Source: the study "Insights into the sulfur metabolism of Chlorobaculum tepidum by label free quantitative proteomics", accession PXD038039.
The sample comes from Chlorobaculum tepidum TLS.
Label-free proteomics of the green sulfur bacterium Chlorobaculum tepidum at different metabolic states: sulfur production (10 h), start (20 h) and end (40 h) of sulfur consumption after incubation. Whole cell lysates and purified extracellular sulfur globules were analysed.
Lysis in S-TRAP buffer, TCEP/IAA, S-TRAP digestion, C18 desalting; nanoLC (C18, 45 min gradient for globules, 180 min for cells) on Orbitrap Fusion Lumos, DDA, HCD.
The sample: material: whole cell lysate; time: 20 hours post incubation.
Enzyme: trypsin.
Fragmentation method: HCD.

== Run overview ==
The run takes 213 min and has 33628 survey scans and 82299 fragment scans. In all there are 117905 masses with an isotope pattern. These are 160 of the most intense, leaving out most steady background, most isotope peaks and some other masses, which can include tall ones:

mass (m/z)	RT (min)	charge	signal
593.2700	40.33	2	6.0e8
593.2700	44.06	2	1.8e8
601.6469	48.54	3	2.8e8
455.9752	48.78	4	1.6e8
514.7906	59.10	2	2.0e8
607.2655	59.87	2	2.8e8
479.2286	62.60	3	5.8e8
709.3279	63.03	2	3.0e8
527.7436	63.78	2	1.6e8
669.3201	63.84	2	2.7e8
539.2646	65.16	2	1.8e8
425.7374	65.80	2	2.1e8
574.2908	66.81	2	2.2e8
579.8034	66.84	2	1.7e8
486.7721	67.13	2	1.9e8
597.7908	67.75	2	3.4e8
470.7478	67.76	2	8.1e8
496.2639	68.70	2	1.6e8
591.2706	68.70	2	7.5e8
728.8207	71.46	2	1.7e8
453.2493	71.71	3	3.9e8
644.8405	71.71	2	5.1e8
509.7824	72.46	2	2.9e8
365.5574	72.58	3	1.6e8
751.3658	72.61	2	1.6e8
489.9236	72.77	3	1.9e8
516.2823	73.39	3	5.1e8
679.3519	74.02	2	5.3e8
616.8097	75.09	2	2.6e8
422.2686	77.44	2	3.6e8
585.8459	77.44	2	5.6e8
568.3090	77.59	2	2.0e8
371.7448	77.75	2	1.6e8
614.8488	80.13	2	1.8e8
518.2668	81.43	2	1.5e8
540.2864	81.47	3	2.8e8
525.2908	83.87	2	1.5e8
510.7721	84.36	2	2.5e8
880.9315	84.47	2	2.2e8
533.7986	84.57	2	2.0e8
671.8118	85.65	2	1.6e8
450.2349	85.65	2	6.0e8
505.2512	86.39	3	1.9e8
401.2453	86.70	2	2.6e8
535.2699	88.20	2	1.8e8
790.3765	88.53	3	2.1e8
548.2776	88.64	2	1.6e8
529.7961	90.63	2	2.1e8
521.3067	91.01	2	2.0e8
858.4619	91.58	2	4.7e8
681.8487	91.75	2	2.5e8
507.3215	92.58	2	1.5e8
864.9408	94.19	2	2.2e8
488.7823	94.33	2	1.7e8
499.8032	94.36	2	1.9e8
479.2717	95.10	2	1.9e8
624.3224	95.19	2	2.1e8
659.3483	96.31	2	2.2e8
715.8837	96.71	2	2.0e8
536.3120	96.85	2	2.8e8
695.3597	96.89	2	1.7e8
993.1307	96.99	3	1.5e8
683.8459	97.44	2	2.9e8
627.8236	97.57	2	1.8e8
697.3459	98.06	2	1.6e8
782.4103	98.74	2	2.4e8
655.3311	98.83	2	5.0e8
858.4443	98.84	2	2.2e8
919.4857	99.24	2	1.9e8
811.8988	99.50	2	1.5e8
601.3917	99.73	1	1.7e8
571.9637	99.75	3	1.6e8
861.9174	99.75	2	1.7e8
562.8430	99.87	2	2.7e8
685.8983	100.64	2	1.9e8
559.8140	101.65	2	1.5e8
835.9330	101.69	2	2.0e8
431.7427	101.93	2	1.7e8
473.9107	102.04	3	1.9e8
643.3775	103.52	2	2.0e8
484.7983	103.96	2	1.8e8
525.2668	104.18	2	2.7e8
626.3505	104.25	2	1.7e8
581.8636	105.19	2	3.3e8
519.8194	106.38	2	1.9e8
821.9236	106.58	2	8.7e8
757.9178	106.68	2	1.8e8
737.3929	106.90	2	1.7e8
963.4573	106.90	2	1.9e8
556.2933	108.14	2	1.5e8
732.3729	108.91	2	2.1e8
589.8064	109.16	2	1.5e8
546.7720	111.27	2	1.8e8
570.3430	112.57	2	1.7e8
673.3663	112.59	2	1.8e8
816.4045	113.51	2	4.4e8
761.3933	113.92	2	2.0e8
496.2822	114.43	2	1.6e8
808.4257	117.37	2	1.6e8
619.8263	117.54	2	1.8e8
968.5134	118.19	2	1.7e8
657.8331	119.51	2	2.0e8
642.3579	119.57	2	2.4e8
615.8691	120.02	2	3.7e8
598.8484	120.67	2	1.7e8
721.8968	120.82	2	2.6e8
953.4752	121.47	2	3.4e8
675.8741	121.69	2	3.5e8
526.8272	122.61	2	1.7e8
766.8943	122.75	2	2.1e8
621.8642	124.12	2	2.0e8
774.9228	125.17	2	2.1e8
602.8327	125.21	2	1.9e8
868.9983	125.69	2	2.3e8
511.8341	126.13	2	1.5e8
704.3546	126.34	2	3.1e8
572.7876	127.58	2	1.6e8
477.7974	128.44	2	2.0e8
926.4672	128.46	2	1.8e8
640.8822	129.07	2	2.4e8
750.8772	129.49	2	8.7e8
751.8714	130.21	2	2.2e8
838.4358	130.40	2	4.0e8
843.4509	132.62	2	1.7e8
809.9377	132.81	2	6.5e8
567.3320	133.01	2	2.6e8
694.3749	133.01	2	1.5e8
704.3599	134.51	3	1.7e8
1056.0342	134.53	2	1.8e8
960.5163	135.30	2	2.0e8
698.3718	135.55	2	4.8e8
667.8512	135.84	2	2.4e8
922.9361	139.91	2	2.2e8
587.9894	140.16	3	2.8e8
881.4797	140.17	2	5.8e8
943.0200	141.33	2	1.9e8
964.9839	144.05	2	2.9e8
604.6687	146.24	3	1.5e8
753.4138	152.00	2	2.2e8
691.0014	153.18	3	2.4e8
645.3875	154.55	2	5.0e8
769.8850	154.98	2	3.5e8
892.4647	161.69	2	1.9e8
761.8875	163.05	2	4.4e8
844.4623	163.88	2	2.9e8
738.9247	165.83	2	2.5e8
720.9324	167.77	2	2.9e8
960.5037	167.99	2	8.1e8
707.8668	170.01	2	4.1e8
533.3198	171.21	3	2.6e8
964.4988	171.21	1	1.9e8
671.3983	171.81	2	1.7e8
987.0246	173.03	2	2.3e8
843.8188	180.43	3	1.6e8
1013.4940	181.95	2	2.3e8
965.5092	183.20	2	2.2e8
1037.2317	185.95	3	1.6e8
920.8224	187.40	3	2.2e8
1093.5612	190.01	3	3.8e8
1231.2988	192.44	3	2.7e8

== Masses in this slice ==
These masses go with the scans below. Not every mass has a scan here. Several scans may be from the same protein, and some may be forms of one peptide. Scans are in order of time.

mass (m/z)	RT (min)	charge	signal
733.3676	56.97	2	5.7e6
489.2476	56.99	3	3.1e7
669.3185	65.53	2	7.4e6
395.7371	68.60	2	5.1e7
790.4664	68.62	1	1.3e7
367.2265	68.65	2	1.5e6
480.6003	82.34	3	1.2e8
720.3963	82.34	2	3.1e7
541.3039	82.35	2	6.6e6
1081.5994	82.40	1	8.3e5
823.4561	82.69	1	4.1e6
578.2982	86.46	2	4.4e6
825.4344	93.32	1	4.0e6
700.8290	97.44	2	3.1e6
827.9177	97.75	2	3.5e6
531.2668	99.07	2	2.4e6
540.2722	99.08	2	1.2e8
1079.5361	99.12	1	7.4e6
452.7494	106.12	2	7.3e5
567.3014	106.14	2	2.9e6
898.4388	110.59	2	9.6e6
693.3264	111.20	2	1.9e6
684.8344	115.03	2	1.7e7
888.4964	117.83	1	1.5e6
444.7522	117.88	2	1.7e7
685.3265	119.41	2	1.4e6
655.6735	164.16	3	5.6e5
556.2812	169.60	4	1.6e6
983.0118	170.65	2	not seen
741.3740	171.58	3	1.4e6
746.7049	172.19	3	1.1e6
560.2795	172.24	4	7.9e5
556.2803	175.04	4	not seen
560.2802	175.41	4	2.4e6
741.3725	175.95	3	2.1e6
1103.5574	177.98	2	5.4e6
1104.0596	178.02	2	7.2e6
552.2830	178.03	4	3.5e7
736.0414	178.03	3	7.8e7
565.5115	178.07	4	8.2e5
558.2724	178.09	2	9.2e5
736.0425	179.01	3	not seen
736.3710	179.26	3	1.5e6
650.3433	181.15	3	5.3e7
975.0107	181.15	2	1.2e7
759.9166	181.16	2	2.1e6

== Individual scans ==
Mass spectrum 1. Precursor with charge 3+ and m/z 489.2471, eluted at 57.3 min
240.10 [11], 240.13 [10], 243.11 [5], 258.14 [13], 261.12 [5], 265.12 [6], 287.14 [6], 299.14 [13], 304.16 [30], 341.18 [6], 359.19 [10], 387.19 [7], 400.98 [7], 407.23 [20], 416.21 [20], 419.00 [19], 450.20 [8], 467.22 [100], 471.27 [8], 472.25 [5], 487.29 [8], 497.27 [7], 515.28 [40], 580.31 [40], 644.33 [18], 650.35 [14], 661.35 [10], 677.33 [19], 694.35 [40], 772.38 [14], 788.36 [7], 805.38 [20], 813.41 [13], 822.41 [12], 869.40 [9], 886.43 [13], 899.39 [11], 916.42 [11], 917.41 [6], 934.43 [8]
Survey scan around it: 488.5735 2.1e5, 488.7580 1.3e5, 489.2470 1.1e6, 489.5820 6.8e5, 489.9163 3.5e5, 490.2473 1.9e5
Leading candidate: KETGVEQNLYER - confident, 99%
Peak identities: b2-H2O 240.13, int(QN) 243.11, b2 258.14, y2-NH3 287.14, y2 304.16, b3-H2O 341.18, b3 359.19, int(ETGV) 387.19, b4 416.21, y3-NH3 450.20, y3 467.22, a5 487.29, b5-H2O 497.27, b5 515.28, y4 580.31, b6 644.33, y5-NH3 677.33, y5 694.35, b7 772.38, y6-NH3 805.38, y6 822.41, b8-NH3 869.40, b8 886.43, y7-NH3 934.43

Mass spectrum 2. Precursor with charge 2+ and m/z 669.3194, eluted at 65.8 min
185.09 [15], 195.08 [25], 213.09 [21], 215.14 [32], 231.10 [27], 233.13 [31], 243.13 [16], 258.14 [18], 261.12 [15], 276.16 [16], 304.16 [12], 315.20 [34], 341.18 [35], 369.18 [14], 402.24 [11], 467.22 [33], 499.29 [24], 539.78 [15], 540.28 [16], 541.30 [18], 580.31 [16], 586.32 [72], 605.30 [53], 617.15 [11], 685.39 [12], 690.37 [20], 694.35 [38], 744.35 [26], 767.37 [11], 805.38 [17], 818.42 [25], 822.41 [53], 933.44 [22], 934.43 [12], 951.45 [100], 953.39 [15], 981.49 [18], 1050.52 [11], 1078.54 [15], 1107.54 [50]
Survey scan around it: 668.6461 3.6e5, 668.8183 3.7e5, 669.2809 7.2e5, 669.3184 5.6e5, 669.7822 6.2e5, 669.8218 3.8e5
Relative to scan 1, this peptide measures about 128.10 Da lighter. Recurring here: scan 1's y2, y3, y4, y5 and y6. Moved by the same mass: scan 1's b3 to 231.10 (b2 here).
Leading candidate: ETGVEQNLYER - confident, 99%
Peak identities: b2-H2O 213.09, b2 231.10, int(TGV) 258.14, y2 304.16, b4-H2O 369.18, y3 467.22, y4 580.31, y5 694.35, y6-NH3 805.38, y6 822.41, y7-H2O 933.44, y7-NH3 934.43, y7 951.45, y8 1050.52, y9 1107.54
Likely also present: EEPYQSDVIEK, 2+, precursor 668.82. Ions: y2 276.16, y6 690.37, y7 818.42, y8 981.49, y9 1078.54

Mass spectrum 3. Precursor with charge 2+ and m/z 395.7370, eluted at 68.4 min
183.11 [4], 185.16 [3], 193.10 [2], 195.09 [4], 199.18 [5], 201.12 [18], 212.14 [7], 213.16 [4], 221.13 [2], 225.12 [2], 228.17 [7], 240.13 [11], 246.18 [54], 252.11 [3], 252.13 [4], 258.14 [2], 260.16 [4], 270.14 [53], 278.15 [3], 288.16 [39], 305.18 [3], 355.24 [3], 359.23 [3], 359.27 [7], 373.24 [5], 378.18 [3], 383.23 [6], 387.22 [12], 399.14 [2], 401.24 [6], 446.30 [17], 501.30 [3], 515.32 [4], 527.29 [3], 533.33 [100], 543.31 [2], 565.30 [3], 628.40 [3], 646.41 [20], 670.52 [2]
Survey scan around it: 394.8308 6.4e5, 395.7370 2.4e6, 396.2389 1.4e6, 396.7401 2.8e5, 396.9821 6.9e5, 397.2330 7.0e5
Leading candidate: GSISSIVK - confident, 99%
Peak identities: int(SI-H2O) 183.11, int(IV-CO) 185.16, int(SI) 201.12, int(IV) 213.16, y2-H2O 228.17, b3-H2O 240.13, y2 246.18, b3 258.14, int(SIS-H2O) 270.14, int(SIS) 288.16, y3 359.27, precursor-NH3 2+ 387.22, int(ISSI) 401.24, y4 446.30, y5-H2O 515.32, b6-H2O 527.29, y5 533.33, y6-H2O 628.40, y6 646.41

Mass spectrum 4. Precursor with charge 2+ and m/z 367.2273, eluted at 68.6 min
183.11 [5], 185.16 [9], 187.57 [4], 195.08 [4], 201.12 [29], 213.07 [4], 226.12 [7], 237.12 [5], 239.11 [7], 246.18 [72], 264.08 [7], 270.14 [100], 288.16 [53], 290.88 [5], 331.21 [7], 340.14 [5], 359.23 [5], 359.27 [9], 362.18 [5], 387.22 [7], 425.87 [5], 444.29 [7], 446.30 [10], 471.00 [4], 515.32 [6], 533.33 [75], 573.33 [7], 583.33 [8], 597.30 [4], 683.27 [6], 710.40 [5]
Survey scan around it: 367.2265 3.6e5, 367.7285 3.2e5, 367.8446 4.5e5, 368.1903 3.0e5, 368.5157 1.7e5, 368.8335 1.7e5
Relative to scan 3, this peptide measures about 57.02 Da lighter. Recurring here: scan 3's y2, y3, y4 and y5. Moved by the same mass: scan 3's b3 to 201.12 (b2 here).
Leading candidate: SISSIVK - probable, 95%
Peak identities: b2-H2O 183.11, b2 201.12, y2 246.18, b3-H2O 270.14, b3 288.16, y3 359.27, int(SSIV) 387.22, y4 446.30, y5-H2O 515.32, y5 533.33

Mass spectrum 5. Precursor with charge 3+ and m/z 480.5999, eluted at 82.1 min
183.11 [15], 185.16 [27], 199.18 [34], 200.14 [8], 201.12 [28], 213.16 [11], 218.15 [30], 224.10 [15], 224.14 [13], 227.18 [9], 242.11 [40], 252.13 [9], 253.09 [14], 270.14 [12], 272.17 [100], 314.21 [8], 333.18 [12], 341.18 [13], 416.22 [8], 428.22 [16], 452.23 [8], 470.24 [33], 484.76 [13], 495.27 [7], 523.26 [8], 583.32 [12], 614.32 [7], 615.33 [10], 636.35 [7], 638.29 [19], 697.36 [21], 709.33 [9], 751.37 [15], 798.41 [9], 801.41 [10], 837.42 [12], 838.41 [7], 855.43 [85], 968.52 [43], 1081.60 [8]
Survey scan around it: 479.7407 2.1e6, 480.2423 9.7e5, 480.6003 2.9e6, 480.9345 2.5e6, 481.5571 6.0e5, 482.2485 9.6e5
Leading candidate: ASTVILGTNLHDAK - confident, 99%
Peak identities: int(VI-CO) 185.16, int(IL-CO) 199.18, y2-H2O 200.14, y2-NH3 201.12, int(VI) 213.16, y2 218.15, int(IL) 227.18, b3-H2O 242.11, int(HD) 253.09, int(TVI) 314.21, y3 333.18, b4-H2O 341.18, y8 2+ 428.22, y4-H2O 452.23, y4 470.24, y9 2+ 484.76, y5 583.32, y6 697.36, y7 798.41, y8-H2O 837.42, y8-NH3 838.41, y8 855.43, y9 968.52, y10 1081.60

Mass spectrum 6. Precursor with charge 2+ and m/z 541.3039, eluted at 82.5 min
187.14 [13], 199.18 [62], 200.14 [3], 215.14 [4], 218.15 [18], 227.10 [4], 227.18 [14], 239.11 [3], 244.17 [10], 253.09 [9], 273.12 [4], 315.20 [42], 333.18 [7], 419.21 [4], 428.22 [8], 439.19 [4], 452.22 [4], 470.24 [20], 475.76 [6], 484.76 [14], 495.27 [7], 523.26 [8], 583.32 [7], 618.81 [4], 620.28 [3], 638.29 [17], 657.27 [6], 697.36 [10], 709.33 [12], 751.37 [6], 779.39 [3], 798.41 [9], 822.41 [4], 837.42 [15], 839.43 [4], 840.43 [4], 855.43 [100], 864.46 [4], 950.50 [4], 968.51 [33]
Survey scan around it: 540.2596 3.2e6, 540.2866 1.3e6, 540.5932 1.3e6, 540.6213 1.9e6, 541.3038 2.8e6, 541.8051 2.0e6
Relative to scan 5, the neutral mass is about 358.18 Da lighter. The two peak together, so the shorter may have broken off the longer in the ion source. The peaks in common include that scan's y4, y5, y6, y7, y8, y8 2+, y9 and y9 2+.
Leading candidate: ILGTNLHDAK - confident, 99%
Peak identities: a2 199.18, y2-H2O 200.14, y2 218.15, b2 227.18, int(HD) 253.09, int(GTN) 273.12, y3 333.18, y8-H2O 2+ 419.21, y8 2+ 428.22, y4-H2O 452.22, y4 470.24, y9-H2O 2+ 475.76, y9 2+ 484.76, y5 583.32, y6 697.36, y7 798.41, y8-H2O 837.42, y8 855.43, b8 864.46, y9-H2O 950.50, y9 968.51

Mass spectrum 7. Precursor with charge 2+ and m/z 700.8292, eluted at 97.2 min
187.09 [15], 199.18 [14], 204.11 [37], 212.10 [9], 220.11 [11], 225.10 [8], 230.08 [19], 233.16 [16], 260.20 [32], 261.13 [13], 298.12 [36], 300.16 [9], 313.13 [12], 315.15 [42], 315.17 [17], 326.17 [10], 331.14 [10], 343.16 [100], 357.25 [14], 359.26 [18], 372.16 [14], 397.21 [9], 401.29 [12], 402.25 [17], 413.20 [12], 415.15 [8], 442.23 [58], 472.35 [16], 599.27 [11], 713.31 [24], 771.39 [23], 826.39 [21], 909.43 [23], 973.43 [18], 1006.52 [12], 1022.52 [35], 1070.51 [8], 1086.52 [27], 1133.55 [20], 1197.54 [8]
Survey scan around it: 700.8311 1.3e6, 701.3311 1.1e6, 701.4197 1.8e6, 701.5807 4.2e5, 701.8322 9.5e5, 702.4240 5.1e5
Leading candidate: WQIM[Dioxidation]INGESYK - possible, 40%; else none of these - possible, 60%
Peak identities: b2-NH3 298.12, b2 315.15, y3 397.21, y10-NH3 2+ 599.27, y8 973.43, y9 1086.52, y10-NH3 1197.54

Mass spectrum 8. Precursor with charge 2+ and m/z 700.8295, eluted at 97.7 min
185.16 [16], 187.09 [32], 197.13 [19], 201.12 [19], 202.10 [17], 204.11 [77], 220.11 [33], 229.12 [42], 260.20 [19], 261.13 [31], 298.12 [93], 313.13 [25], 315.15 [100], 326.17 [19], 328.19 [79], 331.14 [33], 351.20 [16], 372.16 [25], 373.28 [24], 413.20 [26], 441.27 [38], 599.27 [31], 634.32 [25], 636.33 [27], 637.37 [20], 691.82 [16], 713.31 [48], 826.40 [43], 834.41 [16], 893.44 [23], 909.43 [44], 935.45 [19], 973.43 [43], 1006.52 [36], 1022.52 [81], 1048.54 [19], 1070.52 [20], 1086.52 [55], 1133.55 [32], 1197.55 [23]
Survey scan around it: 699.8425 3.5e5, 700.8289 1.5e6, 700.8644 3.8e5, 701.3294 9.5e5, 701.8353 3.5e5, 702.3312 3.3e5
Leading candidate: WQIM[Dioxidation]INGESYK - unlikely, 35%; else none of these - likely, 65%
Peak identities: b2-NH3 298.12, b2 315.15, y10-NH3 2+ 599.27, precursor-H2O 2+ 691.82, y8 973.43, y9 1086.52, y10-NH3 1197.55

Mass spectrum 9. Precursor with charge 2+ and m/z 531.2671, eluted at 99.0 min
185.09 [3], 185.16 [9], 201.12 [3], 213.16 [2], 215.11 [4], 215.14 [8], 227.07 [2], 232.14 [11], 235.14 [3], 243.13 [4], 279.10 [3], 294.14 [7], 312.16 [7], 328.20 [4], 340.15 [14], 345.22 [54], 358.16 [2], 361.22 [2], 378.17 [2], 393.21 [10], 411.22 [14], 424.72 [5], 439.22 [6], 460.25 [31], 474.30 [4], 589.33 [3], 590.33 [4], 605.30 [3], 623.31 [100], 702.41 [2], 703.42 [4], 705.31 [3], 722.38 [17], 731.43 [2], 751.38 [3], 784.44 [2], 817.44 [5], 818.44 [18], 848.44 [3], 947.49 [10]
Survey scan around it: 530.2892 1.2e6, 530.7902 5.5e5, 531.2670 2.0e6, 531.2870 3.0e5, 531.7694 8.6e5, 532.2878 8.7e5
Leading candidate: [Glu->pyro-Glu]-EDLVYDLGR - likely, 75%; else none of these - unlikely, 25%
Peak identities: int(LV-CO) 185.16, int(LV) 213.16, y2-NH3 215.11, b2 227.07, y2 232.14, int(YD) 279.10, y3-NH3 328.20, b3 340.15, y3 345.22, int(VYD) 378.17, a4 411.22, b4 439.22, y4 460.25, y5-H2O 605.30, y5 623.31, y6 722.38, y7-NH3 818.44

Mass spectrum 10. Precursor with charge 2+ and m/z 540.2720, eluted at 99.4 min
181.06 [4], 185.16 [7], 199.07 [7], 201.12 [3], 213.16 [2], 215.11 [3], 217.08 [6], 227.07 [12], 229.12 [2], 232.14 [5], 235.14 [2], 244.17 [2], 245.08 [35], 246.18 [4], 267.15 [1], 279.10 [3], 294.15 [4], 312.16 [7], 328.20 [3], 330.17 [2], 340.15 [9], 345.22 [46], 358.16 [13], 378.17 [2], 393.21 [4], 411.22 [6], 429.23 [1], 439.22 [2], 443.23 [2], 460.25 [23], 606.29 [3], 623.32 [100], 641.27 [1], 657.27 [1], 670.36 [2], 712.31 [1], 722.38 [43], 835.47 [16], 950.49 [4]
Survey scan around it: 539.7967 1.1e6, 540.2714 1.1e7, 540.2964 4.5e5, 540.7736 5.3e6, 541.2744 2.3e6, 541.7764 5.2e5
Leading candidate: EDLVYDLGR - confident, 99%
Peak identities: int(LV-CO) 185.16, int(DL-CO) 201.12, int(LV) 213.16, y2-NH3 215.11, a2 217.08, b2-H2O 227.07, int(DL) 229.12, y2 232.14, b2 245.08, int(YD) 279.10, y3-NH3 328.20, a3 330.17, b3-H2O 340.15, y3 345.22, b3 358.16, int(VYD) 378.17, b4-H2O 439.22, y4-NH3 443.23, y4 460.25, y5-NH3 606.29, y5 623.32, y6 722.38, y7 835.47, y8 950.49

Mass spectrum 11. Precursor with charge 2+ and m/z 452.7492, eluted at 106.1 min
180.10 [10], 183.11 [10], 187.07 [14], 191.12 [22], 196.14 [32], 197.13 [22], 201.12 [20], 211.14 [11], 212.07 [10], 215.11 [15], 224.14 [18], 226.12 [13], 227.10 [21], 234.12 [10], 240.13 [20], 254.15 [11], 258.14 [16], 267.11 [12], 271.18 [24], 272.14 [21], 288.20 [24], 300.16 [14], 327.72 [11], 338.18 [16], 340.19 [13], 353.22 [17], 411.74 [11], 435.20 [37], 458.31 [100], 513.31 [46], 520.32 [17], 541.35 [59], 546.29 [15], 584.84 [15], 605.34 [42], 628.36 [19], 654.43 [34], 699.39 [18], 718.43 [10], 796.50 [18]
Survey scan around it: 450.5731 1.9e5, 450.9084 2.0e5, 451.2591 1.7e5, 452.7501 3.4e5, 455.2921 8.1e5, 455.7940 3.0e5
Leading candidate: ADLM[Oxidation]GIIR - confident, 99%
Peak identities: b2 187.07, y2-NH3 271.18, y2 288.20, b3 300.16, y4 458.31, y5-CH4SO 541.35, y5 605.34, y6-CH4SO 654.43, y6 718.43

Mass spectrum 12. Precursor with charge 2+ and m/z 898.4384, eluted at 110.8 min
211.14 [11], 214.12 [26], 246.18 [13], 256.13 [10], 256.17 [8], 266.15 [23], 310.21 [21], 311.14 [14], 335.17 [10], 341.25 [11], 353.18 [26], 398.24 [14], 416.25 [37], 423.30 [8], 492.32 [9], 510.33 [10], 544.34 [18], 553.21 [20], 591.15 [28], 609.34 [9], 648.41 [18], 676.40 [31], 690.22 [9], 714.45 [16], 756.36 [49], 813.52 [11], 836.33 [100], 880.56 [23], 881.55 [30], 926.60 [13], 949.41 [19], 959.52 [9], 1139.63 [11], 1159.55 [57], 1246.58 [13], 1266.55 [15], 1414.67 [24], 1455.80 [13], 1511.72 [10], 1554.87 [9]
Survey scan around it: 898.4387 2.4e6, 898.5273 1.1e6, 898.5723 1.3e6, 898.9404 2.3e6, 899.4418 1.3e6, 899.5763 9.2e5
Leading candidate: unknown

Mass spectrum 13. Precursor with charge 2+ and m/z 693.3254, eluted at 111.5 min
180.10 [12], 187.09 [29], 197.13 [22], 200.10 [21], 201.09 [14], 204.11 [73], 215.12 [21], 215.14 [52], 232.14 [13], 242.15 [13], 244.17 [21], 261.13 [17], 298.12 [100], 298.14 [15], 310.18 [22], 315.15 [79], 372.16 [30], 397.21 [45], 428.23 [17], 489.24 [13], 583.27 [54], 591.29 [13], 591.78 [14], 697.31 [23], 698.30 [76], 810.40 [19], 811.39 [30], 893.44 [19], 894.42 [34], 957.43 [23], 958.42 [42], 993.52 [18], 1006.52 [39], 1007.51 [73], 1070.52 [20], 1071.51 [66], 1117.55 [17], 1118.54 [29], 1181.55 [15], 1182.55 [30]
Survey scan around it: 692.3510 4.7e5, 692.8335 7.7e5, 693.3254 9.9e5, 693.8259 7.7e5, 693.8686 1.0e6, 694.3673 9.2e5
Leading candidate: WQIM[Oxidation]IN[Deamidated]GESYK - confident, 99%
Peak identities: int(QI) 242.15, int(IM[Oxidation]) 261.13, b2-NH3 298.12, y2 310.18, b2 315.15, y3 397.21, b3 428.23, int(IM[Oxidation]IN[Deamidated]) 489.24, y5 583.27, y6 698.30, y7 811.39, y8-CH4SO 894.42, y8 958.42, y9-CH4SO 1007.51, y9 1071.51, y10-H2O 1181.55, y10-NH3 1182.55

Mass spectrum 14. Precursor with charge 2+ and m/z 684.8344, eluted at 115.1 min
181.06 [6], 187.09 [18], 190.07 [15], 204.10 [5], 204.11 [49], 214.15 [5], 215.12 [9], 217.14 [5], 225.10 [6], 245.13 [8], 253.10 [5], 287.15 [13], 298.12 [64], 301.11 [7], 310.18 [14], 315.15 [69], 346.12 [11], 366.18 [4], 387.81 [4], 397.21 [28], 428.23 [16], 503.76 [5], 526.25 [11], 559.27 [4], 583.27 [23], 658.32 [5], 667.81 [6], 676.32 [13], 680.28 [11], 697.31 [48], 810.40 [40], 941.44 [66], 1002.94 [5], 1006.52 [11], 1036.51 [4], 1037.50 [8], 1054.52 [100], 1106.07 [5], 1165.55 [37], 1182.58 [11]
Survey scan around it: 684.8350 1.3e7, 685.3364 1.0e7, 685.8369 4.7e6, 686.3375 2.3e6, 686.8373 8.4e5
Relative to scan 13, the neutral mass is about 16.98 Da lighter. Recurring here: scan 13's b2, b3, y2, y3 and y5. Shifted by that mass: that scan's y8 to 941.44, y9 to 1054.52.
Leading candidate: WQIMINGESYK - confident, 99%
Peak identities: int(IM-CO) 217.14, int(IM) 245.13, a2 287.15, b2-NH3 298.12, int(NGE) 301.11, y2 310.18, b2 315.15, y3 397.21, b3 428.23, y4 526.25, b4 559.27, y5 583.27, precursor-NH3 2+ 676.32, y6-NH3 680.28, y6 697.31, y7 810.40, y8 941.44, y9-H2O 1036.51, y9-NH3 1037.50, y9 1054.52, y10-NH3 1165.55, y10 1182.58

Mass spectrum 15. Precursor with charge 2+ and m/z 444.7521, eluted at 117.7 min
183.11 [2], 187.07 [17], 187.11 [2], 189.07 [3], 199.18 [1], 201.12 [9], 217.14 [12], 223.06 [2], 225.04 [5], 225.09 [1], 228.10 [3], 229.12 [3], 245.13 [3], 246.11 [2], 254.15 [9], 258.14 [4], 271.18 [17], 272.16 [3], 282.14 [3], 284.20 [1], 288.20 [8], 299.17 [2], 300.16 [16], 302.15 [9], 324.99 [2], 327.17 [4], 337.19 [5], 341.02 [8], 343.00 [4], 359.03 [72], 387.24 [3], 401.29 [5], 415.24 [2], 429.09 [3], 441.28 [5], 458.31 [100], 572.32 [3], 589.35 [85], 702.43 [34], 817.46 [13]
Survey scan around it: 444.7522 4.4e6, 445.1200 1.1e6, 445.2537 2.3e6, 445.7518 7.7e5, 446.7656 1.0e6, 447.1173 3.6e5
Relative to scan 11, the neutral mass is about 15.99 Da lighter. Shared peaks include that scan's b2, b3, y2 and y4. Moved by the same mass: that scan's y5 to 589.35, y6 to 702.43.
Leading candidate: ADLMGIIR - confident, 99%
Peak identities: b2 187.07, int(MG) 189.07, int(DL-CO) 201.12, int(LM-CO) 217.14, int(DL) 229.12, int(LM) 245.13, y2-NH3 271.18, a3 272.16, b3-H2O 282.14, int(GII) 284.20, y2 288.20, b3 300.16, int(LMG) 302.15, y3 401.29, int(LMGI) 415.24, y4-NH3 441.28, y4 458.31, y5-NH3 572.32, y5 589.35, y6 702.43, y7 817.46

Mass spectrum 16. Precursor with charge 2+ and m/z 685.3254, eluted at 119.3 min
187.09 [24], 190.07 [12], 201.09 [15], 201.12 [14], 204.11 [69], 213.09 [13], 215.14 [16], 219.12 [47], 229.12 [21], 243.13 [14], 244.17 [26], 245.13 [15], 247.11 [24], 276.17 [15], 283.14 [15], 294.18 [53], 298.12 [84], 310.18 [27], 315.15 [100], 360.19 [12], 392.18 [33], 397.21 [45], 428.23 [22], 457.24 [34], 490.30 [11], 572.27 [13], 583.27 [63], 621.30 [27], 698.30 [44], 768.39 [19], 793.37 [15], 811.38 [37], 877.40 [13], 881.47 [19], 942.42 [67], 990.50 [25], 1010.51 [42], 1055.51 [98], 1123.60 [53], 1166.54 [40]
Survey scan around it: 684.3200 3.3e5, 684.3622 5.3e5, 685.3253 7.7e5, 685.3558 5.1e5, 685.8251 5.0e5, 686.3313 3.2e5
Against scan 14, this peptide measures about 0.98 Da heavier. The peaks in common include scan 14's b2, b3, y2, y3 and y5. Moved by the same mass: scan 14's y6 to 698.30, y7 to 811.38, y8 to 942.42, y9 to 1055.51.
Leading candidate: WQIMIN[Deamidated]GESYK - confident, 99%
Peak identities: int(IN[Deamidated]-CO) 201.12, int(IN[Deamidated]) 229.12, int(IM) 245.13, b2-NH3 298.12, y2 310.18, b2 315.15, y3 397.21, b3 428.23, y5 583.27, y6 698.30, y7-H2O 793.37, y7 811.38, y8 942.42, y9 1055.51, y10-NH3 1166.54

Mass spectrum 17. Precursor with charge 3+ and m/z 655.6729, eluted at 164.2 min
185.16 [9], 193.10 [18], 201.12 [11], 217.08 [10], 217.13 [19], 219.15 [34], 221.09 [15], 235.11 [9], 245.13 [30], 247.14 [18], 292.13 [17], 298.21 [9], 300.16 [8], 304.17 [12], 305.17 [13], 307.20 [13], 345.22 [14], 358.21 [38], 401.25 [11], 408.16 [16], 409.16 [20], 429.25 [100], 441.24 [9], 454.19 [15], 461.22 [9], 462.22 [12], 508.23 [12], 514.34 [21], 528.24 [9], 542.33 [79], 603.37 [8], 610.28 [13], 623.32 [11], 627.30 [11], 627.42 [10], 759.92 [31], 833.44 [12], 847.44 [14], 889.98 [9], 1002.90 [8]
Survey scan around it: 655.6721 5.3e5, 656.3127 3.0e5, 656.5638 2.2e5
Leading candidate: ADLM[Oxidation]GIIREDLVYDLGR - probable, 90%
Peak identities: b3 300.16, y3 345.22, y5 623.32, y13 2+ 759.92, y14 2+ 833.44, y15 2+ 889.98

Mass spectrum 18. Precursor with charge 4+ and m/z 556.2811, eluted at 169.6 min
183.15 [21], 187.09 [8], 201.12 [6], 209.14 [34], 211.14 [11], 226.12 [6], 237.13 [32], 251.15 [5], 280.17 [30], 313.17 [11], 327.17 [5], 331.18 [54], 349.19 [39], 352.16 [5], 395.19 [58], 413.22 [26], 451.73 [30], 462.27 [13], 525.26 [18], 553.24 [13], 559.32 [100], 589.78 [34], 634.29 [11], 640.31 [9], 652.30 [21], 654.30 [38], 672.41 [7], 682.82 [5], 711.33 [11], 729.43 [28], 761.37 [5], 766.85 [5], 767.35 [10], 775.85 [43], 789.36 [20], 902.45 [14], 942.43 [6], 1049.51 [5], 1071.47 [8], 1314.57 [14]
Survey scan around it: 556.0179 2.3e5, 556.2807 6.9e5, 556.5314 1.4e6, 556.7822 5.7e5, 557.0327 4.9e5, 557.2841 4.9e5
Leading candidate: HVDNSVHLFEEWGLPIW[Oxidation]K - likely, 75%; else none of these - unlikely, 25%
Peak identities: int(LP-CO) 183.15, a2 209.14, int(LP) 211.14, b2 237.13, int(HL) 251.15, y4 2+ 280.17, y2-H2O 331.18, y2 349.19, b3 352.16, b7 2+ 395.19, int(PIW[Oxidation]) 413.22, b8 2+ 451.73, y3 462.27, b9 2+ 525.26, b5 553.24, y4 559.32, b10 2+ 589.78, b6-H2O 634.29, b6 652.30, b11 2+ 654.30, y5 672.41, y6 729.43, a7 761.37, b13-H2O 2+ 766.85, b13-NH3 2+ 767.35, b13 2+ 775.85, b7 789.36, b8 902.45, b9 1049.51

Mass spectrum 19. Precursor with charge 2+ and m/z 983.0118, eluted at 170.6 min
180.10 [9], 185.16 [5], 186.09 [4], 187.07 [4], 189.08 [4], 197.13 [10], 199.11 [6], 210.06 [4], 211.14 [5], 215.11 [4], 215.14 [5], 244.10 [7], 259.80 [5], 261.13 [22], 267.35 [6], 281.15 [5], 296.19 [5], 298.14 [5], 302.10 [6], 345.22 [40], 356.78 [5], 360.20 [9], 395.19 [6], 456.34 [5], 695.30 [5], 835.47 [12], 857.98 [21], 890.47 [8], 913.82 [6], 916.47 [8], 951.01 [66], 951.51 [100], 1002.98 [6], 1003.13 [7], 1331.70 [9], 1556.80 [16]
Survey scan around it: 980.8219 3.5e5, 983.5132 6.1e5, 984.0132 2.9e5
Leading candidate: ADLM[Oxidation]GIIREDLVYDLGR - possible, 60%; else none of these - possible, 40%
Peak identities: b2 187.07, y2-NH3 215.11, y3 345.22, y7 835.47, precursor-CH4SO 2+ 951.01, precursor-CH4SO 2+ iso1 951.51, y11-NH3 1331.70, b14-CH4SO 1556.80

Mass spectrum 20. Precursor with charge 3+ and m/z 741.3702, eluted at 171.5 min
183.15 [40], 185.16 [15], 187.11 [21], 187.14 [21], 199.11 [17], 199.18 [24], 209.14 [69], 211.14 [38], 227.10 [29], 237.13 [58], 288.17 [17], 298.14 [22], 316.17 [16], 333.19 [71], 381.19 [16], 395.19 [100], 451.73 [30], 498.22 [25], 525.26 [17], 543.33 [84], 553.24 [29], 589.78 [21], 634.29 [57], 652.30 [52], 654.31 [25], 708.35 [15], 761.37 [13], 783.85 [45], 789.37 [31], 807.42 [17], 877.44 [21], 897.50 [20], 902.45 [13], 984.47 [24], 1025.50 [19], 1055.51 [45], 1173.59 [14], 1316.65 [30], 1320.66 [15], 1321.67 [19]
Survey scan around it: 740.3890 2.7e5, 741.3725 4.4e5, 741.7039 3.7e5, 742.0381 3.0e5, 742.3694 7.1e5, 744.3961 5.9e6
Leading candidate: HVDNSVHLFEEW[Oxidation]GLPIWK - likely, 75%; else none of these - unlikely, 25%
Peak identities: int(LP-CO) 183.15, int(SV) 187.11, a2 209.14, int(LP) 211.14, b2 237.13, y2-NH3 316.17, y2 333.19, b7 2+ 395.19, b8 2+ 451.73, b9 2+ 525.26, y4 543.33, b5 553.24, b10 2+ 589.78, b6-H2O 634.29, b6 652.30, b11 2+ 654.31, a7 761.37, b13 2+ 783.85, b7 789.37, b8 902.45, y9 1173.59, y10 1320.66, y10 iso1 1321.67

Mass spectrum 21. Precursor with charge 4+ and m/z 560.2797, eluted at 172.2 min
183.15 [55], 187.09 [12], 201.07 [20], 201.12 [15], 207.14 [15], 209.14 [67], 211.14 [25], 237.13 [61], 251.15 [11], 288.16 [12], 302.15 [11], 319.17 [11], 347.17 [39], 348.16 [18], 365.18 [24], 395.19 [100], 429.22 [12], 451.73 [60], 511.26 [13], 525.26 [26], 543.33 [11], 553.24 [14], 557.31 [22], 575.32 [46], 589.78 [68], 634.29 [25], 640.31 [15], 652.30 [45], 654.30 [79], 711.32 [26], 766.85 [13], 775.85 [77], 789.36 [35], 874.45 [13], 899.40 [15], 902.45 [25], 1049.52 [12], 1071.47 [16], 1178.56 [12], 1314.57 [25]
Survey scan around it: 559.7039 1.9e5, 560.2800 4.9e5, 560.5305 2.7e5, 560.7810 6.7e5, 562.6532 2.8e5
Leading candidate: HVDNSVHLFEEWGLPIW[Dioxidation]K - probable, 90%
Peak identities: int(LP-CO) 183.15, a2 209.14, int(LP) 211.14, b2 237.13, int(HL) 251.15, y4 2+ 288.16, y2-H2O 347.17, y2-NH3 348.16, y2 365.18, b7 2+ 395.19, int(PIW[Dioxidation]) 429.22, b8 2+ 451.73, b9 2+ 525.26, b5 553.24, y4-H2O 557.31, y4 575.32, b10 2+ 589.78, b6-H2O 634.29, b6 652.30, b11 2+ 654.30, b13-H2O 2+ 766.85, b13 2+ 775.85, b7 789.36, b8 902.45, b9 1049.52, b10 1178.56

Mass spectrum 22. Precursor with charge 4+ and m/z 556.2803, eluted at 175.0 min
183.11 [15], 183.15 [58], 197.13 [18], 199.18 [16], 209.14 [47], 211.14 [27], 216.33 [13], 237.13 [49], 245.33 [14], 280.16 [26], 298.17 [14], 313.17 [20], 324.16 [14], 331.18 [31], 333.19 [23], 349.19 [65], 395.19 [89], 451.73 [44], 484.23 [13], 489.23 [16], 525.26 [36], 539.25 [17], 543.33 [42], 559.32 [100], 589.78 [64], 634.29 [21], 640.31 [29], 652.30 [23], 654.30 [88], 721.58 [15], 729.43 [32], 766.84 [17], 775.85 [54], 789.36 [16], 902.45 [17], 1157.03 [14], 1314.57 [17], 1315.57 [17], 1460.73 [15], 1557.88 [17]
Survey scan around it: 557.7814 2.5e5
Relative to scan 21, the neutral mass is about 16.00 Da lighter. The peaks in common include scan 21's b7, b7 2+, b8, b8 2+, b9 2+, b10 2+, b11 2+ and b13 2+. Shifted by that mass, divided by the ion's charge: that scan's y2 to 349.19, y4 to 559.32, y4 2+ to 280.16.
Leading candidate: HVDNSVHLFEEWGLPIW[Oxidation]K - likely, 75%; else none of these - unlikely, 25%
Peak identities: int(LP-CO) 183.15, a2 209.14, int(LP) 211.14, b2 237.13, y4 2+ 280.16, y2-H2O 331.18, y2 349.19, b7 2+ 395.19, b8 2+ 451.73, b9 2+ 525.26, y4 559.32, b10 2+ 589.78, b6-H2O 634.29, b6 652.30, b11 2+ 654.30, y6 729.43, b13 2+ 775.85, b7 789.36, b8 902.45

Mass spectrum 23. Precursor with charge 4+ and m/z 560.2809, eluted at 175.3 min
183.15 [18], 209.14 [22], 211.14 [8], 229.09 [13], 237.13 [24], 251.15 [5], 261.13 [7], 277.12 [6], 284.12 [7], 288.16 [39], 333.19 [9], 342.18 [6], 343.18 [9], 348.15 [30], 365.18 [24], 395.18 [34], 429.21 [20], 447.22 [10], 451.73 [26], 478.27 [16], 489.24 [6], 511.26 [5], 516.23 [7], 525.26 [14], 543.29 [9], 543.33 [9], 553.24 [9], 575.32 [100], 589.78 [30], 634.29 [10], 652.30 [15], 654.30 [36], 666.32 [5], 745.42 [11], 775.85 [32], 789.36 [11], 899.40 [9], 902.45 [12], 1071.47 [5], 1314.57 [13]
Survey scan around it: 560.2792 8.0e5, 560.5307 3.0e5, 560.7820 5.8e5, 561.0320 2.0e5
The same precursor as scan 21, but 3 min later. The peaks in common include scan 21's b8 2+, b9 2+, b10 2+, b11 2+, b13 2+, y2, y4 and y4 2+.
Leading candidate: HVDNSVHLFEEWGLPIW[Dioxidation]K - probable, 90%
Peak identities: int(LP-CO) 183.15, a2 209.14, int(LP) 211.14, b2 237.13, int(HL) 251.15, int(FE) 277.12, y4 2+ 288.16, y2-NH3 348.15, y2 365.18, b7 2+ 395.18, int(PIW[Dioxidation]) 429.21, b8 2+ 451.73, y3 478.27, b9 2+ 525.26, b5 553.24, y4 575.32, b10 2+ 589.78, b6-H2O 634.29, b6 652.30, b11 2+ 654.30, y6 745.42, b13 2+ 775.85, b7 789.36, b8 902.45

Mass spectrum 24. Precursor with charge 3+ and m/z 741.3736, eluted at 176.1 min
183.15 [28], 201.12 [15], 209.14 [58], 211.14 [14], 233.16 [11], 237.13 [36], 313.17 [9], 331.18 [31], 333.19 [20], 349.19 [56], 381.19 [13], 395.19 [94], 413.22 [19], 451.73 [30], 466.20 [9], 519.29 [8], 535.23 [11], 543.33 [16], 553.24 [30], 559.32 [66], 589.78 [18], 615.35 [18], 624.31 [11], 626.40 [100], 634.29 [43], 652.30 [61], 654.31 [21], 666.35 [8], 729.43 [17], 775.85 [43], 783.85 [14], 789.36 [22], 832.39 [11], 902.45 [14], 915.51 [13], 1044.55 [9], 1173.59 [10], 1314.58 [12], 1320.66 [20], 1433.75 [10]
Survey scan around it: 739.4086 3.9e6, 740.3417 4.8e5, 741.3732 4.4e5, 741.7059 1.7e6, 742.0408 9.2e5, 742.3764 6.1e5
Against scan 21, the neutral mass is about 15.99 Da lighter. Shared peaks include that scan's b6, b7, b7 2+, b8, b8 2+, b10 2+, b11 2+ and b13 2+. Shifted by that mass: that scan's y2 to 349.19, y4 to 559.32.
Leading candidate: HVDNSVHLFEEWGLPIW[Oxidation]K - likely, 75%; else none of these - unlikely, 25%
Peak identities: int(LP-CO) 183.15, a2 209.14, int(LP) 211.14, b2 237.13, y2-H2O 331.18, y2 349.19, b7 2+ 395.19, int(PIW[Oxidation]) 413.22, b8 2+ 451.73, b4 466.20, b5-H2O 535.23, b5 553.24, y4 559.32, b10 2+ 589.78, a6 624.31, b6-H2O 634.29, b6 652.30, b11 2+ 654.31, y6 729.43, b13 2+ 775.85, b7 789.36, b14 2+ 832.39, b8 902.45, y7 915.51, y8 1044.55, y9 1173.59, y10 1320.66, y11 1433.75

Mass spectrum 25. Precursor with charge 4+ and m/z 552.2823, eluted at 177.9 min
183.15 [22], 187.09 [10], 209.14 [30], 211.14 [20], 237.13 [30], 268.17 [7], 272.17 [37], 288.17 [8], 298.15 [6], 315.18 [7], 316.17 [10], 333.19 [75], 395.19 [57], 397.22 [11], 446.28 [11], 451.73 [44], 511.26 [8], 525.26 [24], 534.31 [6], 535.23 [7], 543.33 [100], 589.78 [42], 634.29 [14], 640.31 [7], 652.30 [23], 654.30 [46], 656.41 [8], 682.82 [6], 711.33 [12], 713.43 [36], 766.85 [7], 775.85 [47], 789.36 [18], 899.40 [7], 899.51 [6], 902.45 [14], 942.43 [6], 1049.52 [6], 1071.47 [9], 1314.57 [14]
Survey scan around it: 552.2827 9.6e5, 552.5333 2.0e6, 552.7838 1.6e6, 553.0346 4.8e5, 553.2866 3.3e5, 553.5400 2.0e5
Compared with scan 21, the neutral mass is about 31.99 Da lighter. Shared peaks include scan 21's b7 2+, b8, b8 2+, b9, b9 2+, b10 2+, b11 2+ and b13 2+. Shifted by that mass, divided by the ion's charge: scan 21's y2 to 333.19, y4 to 543.33, y4 2+ to 272.17.
Leading candidate: HVDNSVHLFEEWGLPIWK - confident, 99%
Peak identities: int(LP-CO) 183.15, a2 209.14, int(LP) 211.14, b2 237.13, int(GLP) 268.17, y4 2+ 272.17, y2-H2O 315.18, y2-NH3 316.17, y2 333.19, b7 2+ 395.19, int(PIW) 397.22, y3 446.28, b8 2+ 451.73, b9 2+ 525.26, b5-H2O 535.23, y4 543.33, b10 2+ 589.78, b6-H2O 634.29, b6 652.30, b11 2+ 654.30, y5 656.41, y6 713.43, b13-H2O 2+ 766.85, b13 2+ 775.85, b7 789.36, y7 899.51, b8 902.45, b9 1049.52

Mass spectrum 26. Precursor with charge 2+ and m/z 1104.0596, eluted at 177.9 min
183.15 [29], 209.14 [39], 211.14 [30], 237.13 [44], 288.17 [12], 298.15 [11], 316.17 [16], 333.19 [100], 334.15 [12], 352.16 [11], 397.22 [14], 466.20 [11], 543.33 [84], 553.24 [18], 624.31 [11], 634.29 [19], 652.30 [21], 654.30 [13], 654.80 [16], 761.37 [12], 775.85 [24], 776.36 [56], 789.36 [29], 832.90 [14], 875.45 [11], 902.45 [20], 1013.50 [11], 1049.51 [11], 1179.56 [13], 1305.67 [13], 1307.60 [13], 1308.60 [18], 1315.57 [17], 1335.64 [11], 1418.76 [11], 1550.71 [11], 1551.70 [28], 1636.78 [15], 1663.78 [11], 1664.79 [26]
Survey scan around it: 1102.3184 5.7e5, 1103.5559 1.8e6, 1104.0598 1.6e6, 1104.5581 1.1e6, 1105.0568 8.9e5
Leading candidate: HVDNSVHLFEEWGLPIWK at M+1 - confident, 99%
Peak identities: int(LP-CO) 183.15, a2 209.14, int(LP) 211.14, b2 237.13, y2-NH3 316.17, y2 333.19, b3-H2O 334.15, b3 352.16, int(PIW) 397.22, b4 466.20, y4 543.33, b5 553.24, a6 624.31, b6-H2O 634.29, b6 652.30, b11 2+ 654.30, b11 2+ iso1 654.80, a7 761.37, b13 2+ 775.85, b13 2+ iso1 776.36, b7 789.36, b8 902.45, b9 1049.51, b11 1307.60, b11 iso1 1308.60, b13 1550.71, b13 iso1 1551.70, b14 1663.78, b14 iso1 1664.79

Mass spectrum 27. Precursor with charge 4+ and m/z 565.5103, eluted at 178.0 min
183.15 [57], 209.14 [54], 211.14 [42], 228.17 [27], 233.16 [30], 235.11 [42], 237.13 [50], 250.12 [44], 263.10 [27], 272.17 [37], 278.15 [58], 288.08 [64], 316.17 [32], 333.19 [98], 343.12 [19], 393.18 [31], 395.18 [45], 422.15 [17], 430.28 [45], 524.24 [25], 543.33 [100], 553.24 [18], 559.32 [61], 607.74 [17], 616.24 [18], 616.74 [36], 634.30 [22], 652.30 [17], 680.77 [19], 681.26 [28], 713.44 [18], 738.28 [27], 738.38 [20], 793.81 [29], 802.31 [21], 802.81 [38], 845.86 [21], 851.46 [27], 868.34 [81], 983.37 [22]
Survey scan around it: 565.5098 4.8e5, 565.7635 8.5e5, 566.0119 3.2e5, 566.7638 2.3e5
Against scan 25, the neutral mass is about 52.91 Da heavier. The peaks in common include that scan's b2, b6, b7 2+, y2, y4, y4 2+ and y6. Shifted by that mass, divided by the ion's charge: that scan's b10 2+ to 616.24, b13 2+ to 802.31.
Leading candidate: HVDNSVHLFEEWGLPIWK + an iron(III) ion in place of three protons (+52.911 Da) (site open) - probable, 90%
Peak identities: int(LP-CO) 183.15, a2 209.14, int(LP) 211.14, b2 237.13, y4 2+ 272.17, y2-NH3 316.17, y2 333.19, b7 2+ 395.18, y4 543.33, b5 553.24, b10 2+ 616.24, b6-H2O 634.30, b6 652.30, y6 713.44, b13 2+ 802.31, b13 2+ iso1 802.81

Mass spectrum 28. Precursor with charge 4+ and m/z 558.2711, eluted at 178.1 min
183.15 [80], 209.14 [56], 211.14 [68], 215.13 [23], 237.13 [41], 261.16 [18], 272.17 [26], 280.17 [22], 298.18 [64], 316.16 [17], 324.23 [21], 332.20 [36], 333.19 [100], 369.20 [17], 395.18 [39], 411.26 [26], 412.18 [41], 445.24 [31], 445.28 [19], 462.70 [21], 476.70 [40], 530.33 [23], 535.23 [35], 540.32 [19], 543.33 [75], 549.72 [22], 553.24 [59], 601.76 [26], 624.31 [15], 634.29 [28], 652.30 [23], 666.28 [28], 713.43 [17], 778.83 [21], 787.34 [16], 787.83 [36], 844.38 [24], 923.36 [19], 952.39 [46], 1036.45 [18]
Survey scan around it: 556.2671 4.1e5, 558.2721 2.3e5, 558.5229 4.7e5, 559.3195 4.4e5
Relative to scan 25, the neutral mass is about 23.96 Da heavier. The peaks in common include scan 25's b2, b7 2+, y2, y4, y4 2+ and y6. Moved by the same mass, divided by the ion's charge: that scan's b10 2+ to 601.76, b11 2+ to 666.28, b13 2+ to 787.83.
Leading candidate: HVDNSVHLFEEWGLPIWK and an aluminium ion in place of three protons (+23.958 Da), position not fixed by the fragments - probable, 90%
Peak identities: int(LP-CO) 183.15, a2 209.14, int(LP) 211.14, y3-NH3 2+ 215.13, b2 237.13, int(LF) 261.16, y4 2+ 272.17, y2-NH3 316.16, int(LPI) 324.23, y2 333.19, b7 2+ 395.18, b5-H2O 535.23, y4 543.33, b5 553.24, b10 2+ 601.76, b6-H2O 634.29, b11 2+ 666.28, y6 713.43, b13-H2O 2+ 778.83, b13 2+ 787.83, b14 2+ 844.38

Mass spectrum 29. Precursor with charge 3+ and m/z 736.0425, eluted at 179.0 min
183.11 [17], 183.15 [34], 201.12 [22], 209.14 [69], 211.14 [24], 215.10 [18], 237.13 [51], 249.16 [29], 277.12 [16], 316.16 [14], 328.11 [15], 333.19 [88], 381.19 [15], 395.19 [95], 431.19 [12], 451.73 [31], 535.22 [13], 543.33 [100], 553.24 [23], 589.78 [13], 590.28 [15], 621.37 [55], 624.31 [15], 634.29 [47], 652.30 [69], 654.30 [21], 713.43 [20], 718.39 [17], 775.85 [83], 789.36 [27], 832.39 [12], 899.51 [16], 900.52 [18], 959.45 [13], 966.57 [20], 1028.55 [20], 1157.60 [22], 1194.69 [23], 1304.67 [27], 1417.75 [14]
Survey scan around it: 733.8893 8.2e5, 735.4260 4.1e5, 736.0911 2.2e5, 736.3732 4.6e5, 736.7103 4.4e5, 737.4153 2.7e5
Same neutral mass as scan 25, at another charge. The peaks in common include that scan's b8 2+, b10 2+, b11 2+, b13 2+, y2, y4, y6 and y7.
Leading candidate: HVDNSVHLFEEWGLPIWK - confident, 99%
Peak identities: int(LP-CO) 183.15, a2 209.14, int(LP) 211.14, int(VD) 215.10, b2 237.13, b5 2+ 277.12, y2-NH3 316.16, y2 333.19, b7 2+ 395.19, b8 2+ 451.73, b5-H2O 535.22, y4 543.33, b5 553.24, b10 2+ 589.78, b10 2+ iso1 590.28, a6 624.31, b6-H2O 634.29, b6 652.30, b11 2+ 654.30, y6 713.43, b13 2+ 775.85, b7 789.36, b14 2+ 832.39, y7 899.51, y7 iso1 900.52, y8 1028.55, y9 1157.60, y10 1304.67, y11 1417.75

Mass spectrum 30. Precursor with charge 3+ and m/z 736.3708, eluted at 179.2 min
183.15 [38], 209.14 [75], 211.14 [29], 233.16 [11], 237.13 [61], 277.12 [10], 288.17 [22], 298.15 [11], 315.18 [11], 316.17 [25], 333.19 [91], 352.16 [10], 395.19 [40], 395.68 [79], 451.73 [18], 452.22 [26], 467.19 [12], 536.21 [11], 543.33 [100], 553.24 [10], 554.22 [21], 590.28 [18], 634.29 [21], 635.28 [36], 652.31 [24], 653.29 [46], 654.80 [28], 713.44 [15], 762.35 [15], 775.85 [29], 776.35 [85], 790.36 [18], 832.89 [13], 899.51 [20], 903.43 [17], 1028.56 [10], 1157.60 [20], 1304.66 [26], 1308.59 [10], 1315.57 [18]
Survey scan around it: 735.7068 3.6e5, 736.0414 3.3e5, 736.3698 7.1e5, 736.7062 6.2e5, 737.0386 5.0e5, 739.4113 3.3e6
Compared with scan 29, the neutral mass is about 0.98 Da heavier. Shared peaks include that scan's b2, y2, y4, y6, y7, y8, y9 and y10. Moved by the same mass, divided by the ion's charge: scan 29's b5 to 554.22, b6 to 653.29, b7 to 790.36, b7 2+ to 395.68, b8 2+ to 452.22.
Leading candidate: HVDN[Deamidated]SVHLFEEWGLPIWK - confident, 98%
Peak identities: int(LP-CO) 183.15, a2 209.14, int(LP) 211.14, b2 237.13, int(FE) 277.12, y2-H2O 315.18, y2-NH3 316.17, y2 333.19, b3 352.16, b7 2+ 395.68, b8 2+ 452.22, b4 467.19, b5-H2O 536.21, y4 543.33, b5 554.22, b10 2+ 590.28, b6-H2O 635.28, b6 653.29, b11 2+ 654.80, y6 713.44, a7 762.35, b13 2+ 776.35, b7 790.36, b14 2+ 832.89, y7 899.51, b8 903.43, y8 1028.56, y9 1157.60, y10 1304.66, b11 1308.59

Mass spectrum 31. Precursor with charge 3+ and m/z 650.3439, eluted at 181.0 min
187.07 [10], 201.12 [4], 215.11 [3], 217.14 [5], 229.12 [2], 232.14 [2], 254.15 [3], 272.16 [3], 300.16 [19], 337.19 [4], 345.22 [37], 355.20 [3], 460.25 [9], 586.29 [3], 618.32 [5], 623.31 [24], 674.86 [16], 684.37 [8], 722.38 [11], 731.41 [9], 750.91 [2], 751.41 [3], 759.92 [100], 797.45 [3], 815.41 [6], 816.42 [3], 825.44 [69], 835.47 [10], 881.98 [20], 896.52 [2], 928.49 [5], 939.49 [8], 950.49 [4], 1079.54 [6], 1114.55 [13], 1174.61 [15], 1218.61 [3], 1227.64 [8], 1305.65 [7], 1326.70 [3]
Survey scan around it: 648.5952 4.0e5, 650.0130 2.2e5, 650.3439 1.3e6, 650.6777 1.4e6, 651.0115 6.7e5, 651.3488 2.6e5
Against scan 17, this peptide measures about 15.99 Da lighter. Shared peaks include that scan's b3, y3, y5 and y13 2+. Moved by the same mass, divided by the ion's charge: scan 17's y14 2+ to 825.44, y15 2+ to 881.98.
Leading candidate: ADLMGIIREDLVYDLGR - confident, 99%
Peak identities: b2 187.07, int(DL-CO) 201.12, y2-NH3 215.11, int(DL) 229.12, y2 232.14, a3 272.16, b3 300.16, y3 345.22, y4 460.25, y10 2+ 618.32, y5 623.31, y11 2+ 674.86, y6 722.38, y12 2+ 731.41, y13-H2O 2+ 750.91, y13-H2O 2+ iso1 751.41, y13 2+ 759.92, y14 2+ 825.44, y7 835.47, y15 2+ 881.98, y16 2+ 939.49, y8 950.49, y9 1079.54, b10 1114.55, y10-NH3 1218.61, b11 1227.64, b12 1326.70

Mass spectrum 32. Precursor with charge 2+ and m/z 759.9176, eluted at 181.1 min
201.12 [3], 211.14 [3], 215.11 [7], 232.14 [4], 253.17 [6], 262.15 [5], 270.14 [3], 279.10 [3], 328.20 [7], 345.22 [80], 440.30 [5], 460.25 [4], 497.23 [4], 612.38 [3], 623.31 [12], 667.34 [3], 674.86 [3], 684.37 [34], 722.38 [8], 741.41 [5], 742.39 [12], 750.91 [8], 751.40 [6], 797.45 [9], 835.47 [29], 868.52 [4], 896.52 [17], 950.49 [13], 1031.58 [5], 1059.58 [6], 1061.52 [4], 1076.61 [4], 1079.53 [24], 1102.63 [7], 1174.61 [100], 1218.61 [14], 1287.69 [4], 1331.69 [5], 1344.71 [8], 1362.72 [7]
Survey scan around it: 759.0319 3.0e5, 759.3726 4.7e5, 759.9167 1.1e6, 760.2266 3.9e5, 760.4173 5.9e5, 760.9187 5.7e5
Against scan 31, the neutral mass is about 430.19 Da lighter. The two peak together, so the shorter may have broken off the longer in the ion source. The peaks in common include that scan's y3, y4, y5, y6, y7, y8, y9 and y11 2+. Shifted by that mass: scan 31's b10 to 684.37 (b6 here), b11 to 797.45 (b7 here), b12 to 896.52 (b8 here).
Leading candidate: GIIREDLVYDLGR - confident, 99%
Peak identities: y2-NH3 215.11, y2 232.14, int(YD) 279.10, y3-NH3 328.20, y3 345.22, b4 440.30, y4 460.25, y5 623.31, b6-NH3 667.34, y11 2+ 674.86, b6 684.37, y6 722.38, precursor-H2O 2+ 750.91, precursor-NH3 2+ 751.40, b7 797.45, y7 835.47, a8 868.52, b8 896.52, y8 950.49, a9 1031.58, b9 1059.58, y9-H2O 1061.52, y9 1079.53, b10 1174.61, y10-NH3 1218.61, b11 1287.69, y11-NH3 1331.69, b12 1344.71

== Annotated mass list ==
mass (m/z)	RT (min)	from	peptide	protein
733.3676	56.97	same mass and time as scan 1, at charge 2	KETGVEQNLYER	apsA
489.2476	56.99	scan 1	KETGVEQNLYER	apsA
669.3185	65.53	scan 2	ETGVEQNLYER	apsA
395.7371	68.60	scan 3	GSISSIVK	Molybdenum-pterin-binding protein (Q8KBM1)
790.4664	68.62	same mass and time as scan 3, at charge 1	GSISSIVK	Molybdenum-pterin-binding protein (Q8KBM1)
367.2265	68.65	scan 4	SISSIVK	Molybdenum-pterin-binding protein (Q8KBM1)
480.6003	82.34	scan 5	ASTVILGTNLHDAK	Molybdenum-pterin-binding protein (Q8KBM1)
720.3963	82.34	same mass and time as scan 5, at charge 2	ASTVILGTNLHDAK	Molybdenum-pterin-binding protein (Q8KBM1)
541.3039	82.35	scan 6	ILGTNLHDAK	Molybdenum-pterin-binding protein (Q8KBM1)
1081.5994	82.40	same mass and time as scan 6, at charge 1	ILGTNLHDAK	Molybdenum-pterin-binding protein (Q8KBM1)
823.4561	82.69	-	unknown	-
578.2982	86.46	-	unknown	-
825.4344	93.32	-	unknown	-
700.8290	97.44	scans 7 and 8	WQIM[Dioxidation]INGESYK (only a guess)	apsA, if the peptide is right
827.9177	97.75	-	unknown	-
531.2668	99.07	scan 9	[Glu->pyro-Glu]-EDLVYDLGR (uncertain)	apsA, if the peptide is right
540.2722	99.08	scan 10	EDLVYDLGR	apsA
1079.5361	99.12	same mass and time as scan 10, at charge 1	EDLVYDLGR	apsA
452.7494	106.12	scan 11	ADLM[Oxidation]GIIR	apsA
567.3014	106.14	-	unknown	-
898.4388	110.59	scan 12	unknown	-
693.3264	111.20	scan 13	WQIM[Oxidation]IN[Deamidated]GESYK	apsA
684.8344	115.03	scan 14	WQIMINGESYK	apsA
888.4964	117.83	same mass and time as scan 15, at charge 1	ADLMGIIR	apsA
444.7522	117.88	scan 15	ADLMGIIR	apsA
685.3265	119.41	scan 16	WQIMIN[Deamidated]GESYK	apsA
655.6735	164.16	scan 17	ADLM[Oxidation]GIIREDLVYDLGR	apsA
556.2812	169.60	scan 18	HVDNSVHLFEEWGLPIW[Oxidation]K (uncertain)	apsA, if the peptide is right
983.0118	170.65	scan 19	ADLM[Oxidation]GIIREDLVYDLGR (uncertain)	apsA, if the peptide is right
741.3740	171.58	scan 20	HVDNSVHLFEEW[Oxidation]GLPIWK (uncertain)	apsA, if the peptide is right
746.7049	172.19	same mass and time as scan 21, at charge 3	HVDNSVHLFEEWGLPIW[Dioxidation]K	apsA
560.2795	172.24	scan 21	HVDNSVHLFEEWGLPIW[Dioxidation]K	apsA
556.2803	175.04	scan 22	HVDNSVHLFEEWGLPIW[Oxidation]K (uncertain)	apsA, if the peptide is right
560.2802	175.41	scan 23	HVDNSVHLFEEWGLPIW[Dioxidation]K	apsA
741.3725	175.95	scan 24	HVDNSVHLFEEWGLPIW[Oxidation]K (uncertain)	apsA, if the peptide is right
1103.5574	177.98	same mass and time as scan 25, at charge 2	HVDNSVHLFEEWGLPIWK	apsA
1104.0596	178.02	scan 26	HVDNSVHLFEEWGLPIWK at M+1	apsA
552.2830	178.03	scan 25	HVDNSVHLFEEWGLPIWK	apsA
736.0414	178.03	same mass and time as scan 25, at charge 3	HVDNSVHLFEEWGLPIWK	apsA
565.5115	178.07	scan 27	HVDNSVHLFEEWGLPIWK and an iron(III) ion in place of three protons (+52.911 Da), position not fixed by the fragments	apsA
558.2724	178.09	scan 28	HVDNSVHLFEEWGLPIWK and an aluminium ion in place of three protons (+23.958 Da), position not fixed by the fragments	apsA
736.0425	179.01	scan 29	HVDNSVHLFEEWGLPIWK	apsA
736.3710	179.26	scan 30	HVDN[Deamidated]SVHLFEEWGLPIWK	apsA
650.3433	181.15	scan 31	ADLMGIIREDLVYDLGR	apsA
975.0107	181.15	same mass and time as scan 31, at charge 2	ADLMGIIREDLVYDLGR	apsA
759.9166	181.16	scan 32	GIIREDLVYDLGR	apsA

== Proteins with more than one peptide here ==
- Scans 1, 2, 10, 11, 13, 14, 15, 16, 17, 21, 23, 25, 26, 27, 28, 29, 30, 31 and 32: 8 peptides of Adenylylsulfate reductase, alpha subunit (apsA, Q8KE27). These scans cover residues 89-123, 152-162 and 178-189 of its 658 residues. Scans 7, 8, 9, 18, 19, 20, 22 and 24 may belong here too.
- Scans 3, 4, 5 and 6: 4 peptides of Molybdenum-pterin-binding protein (CT1765, Q8KBM1). These scans cover residues 11-18 and 61-74 of its 141 residues.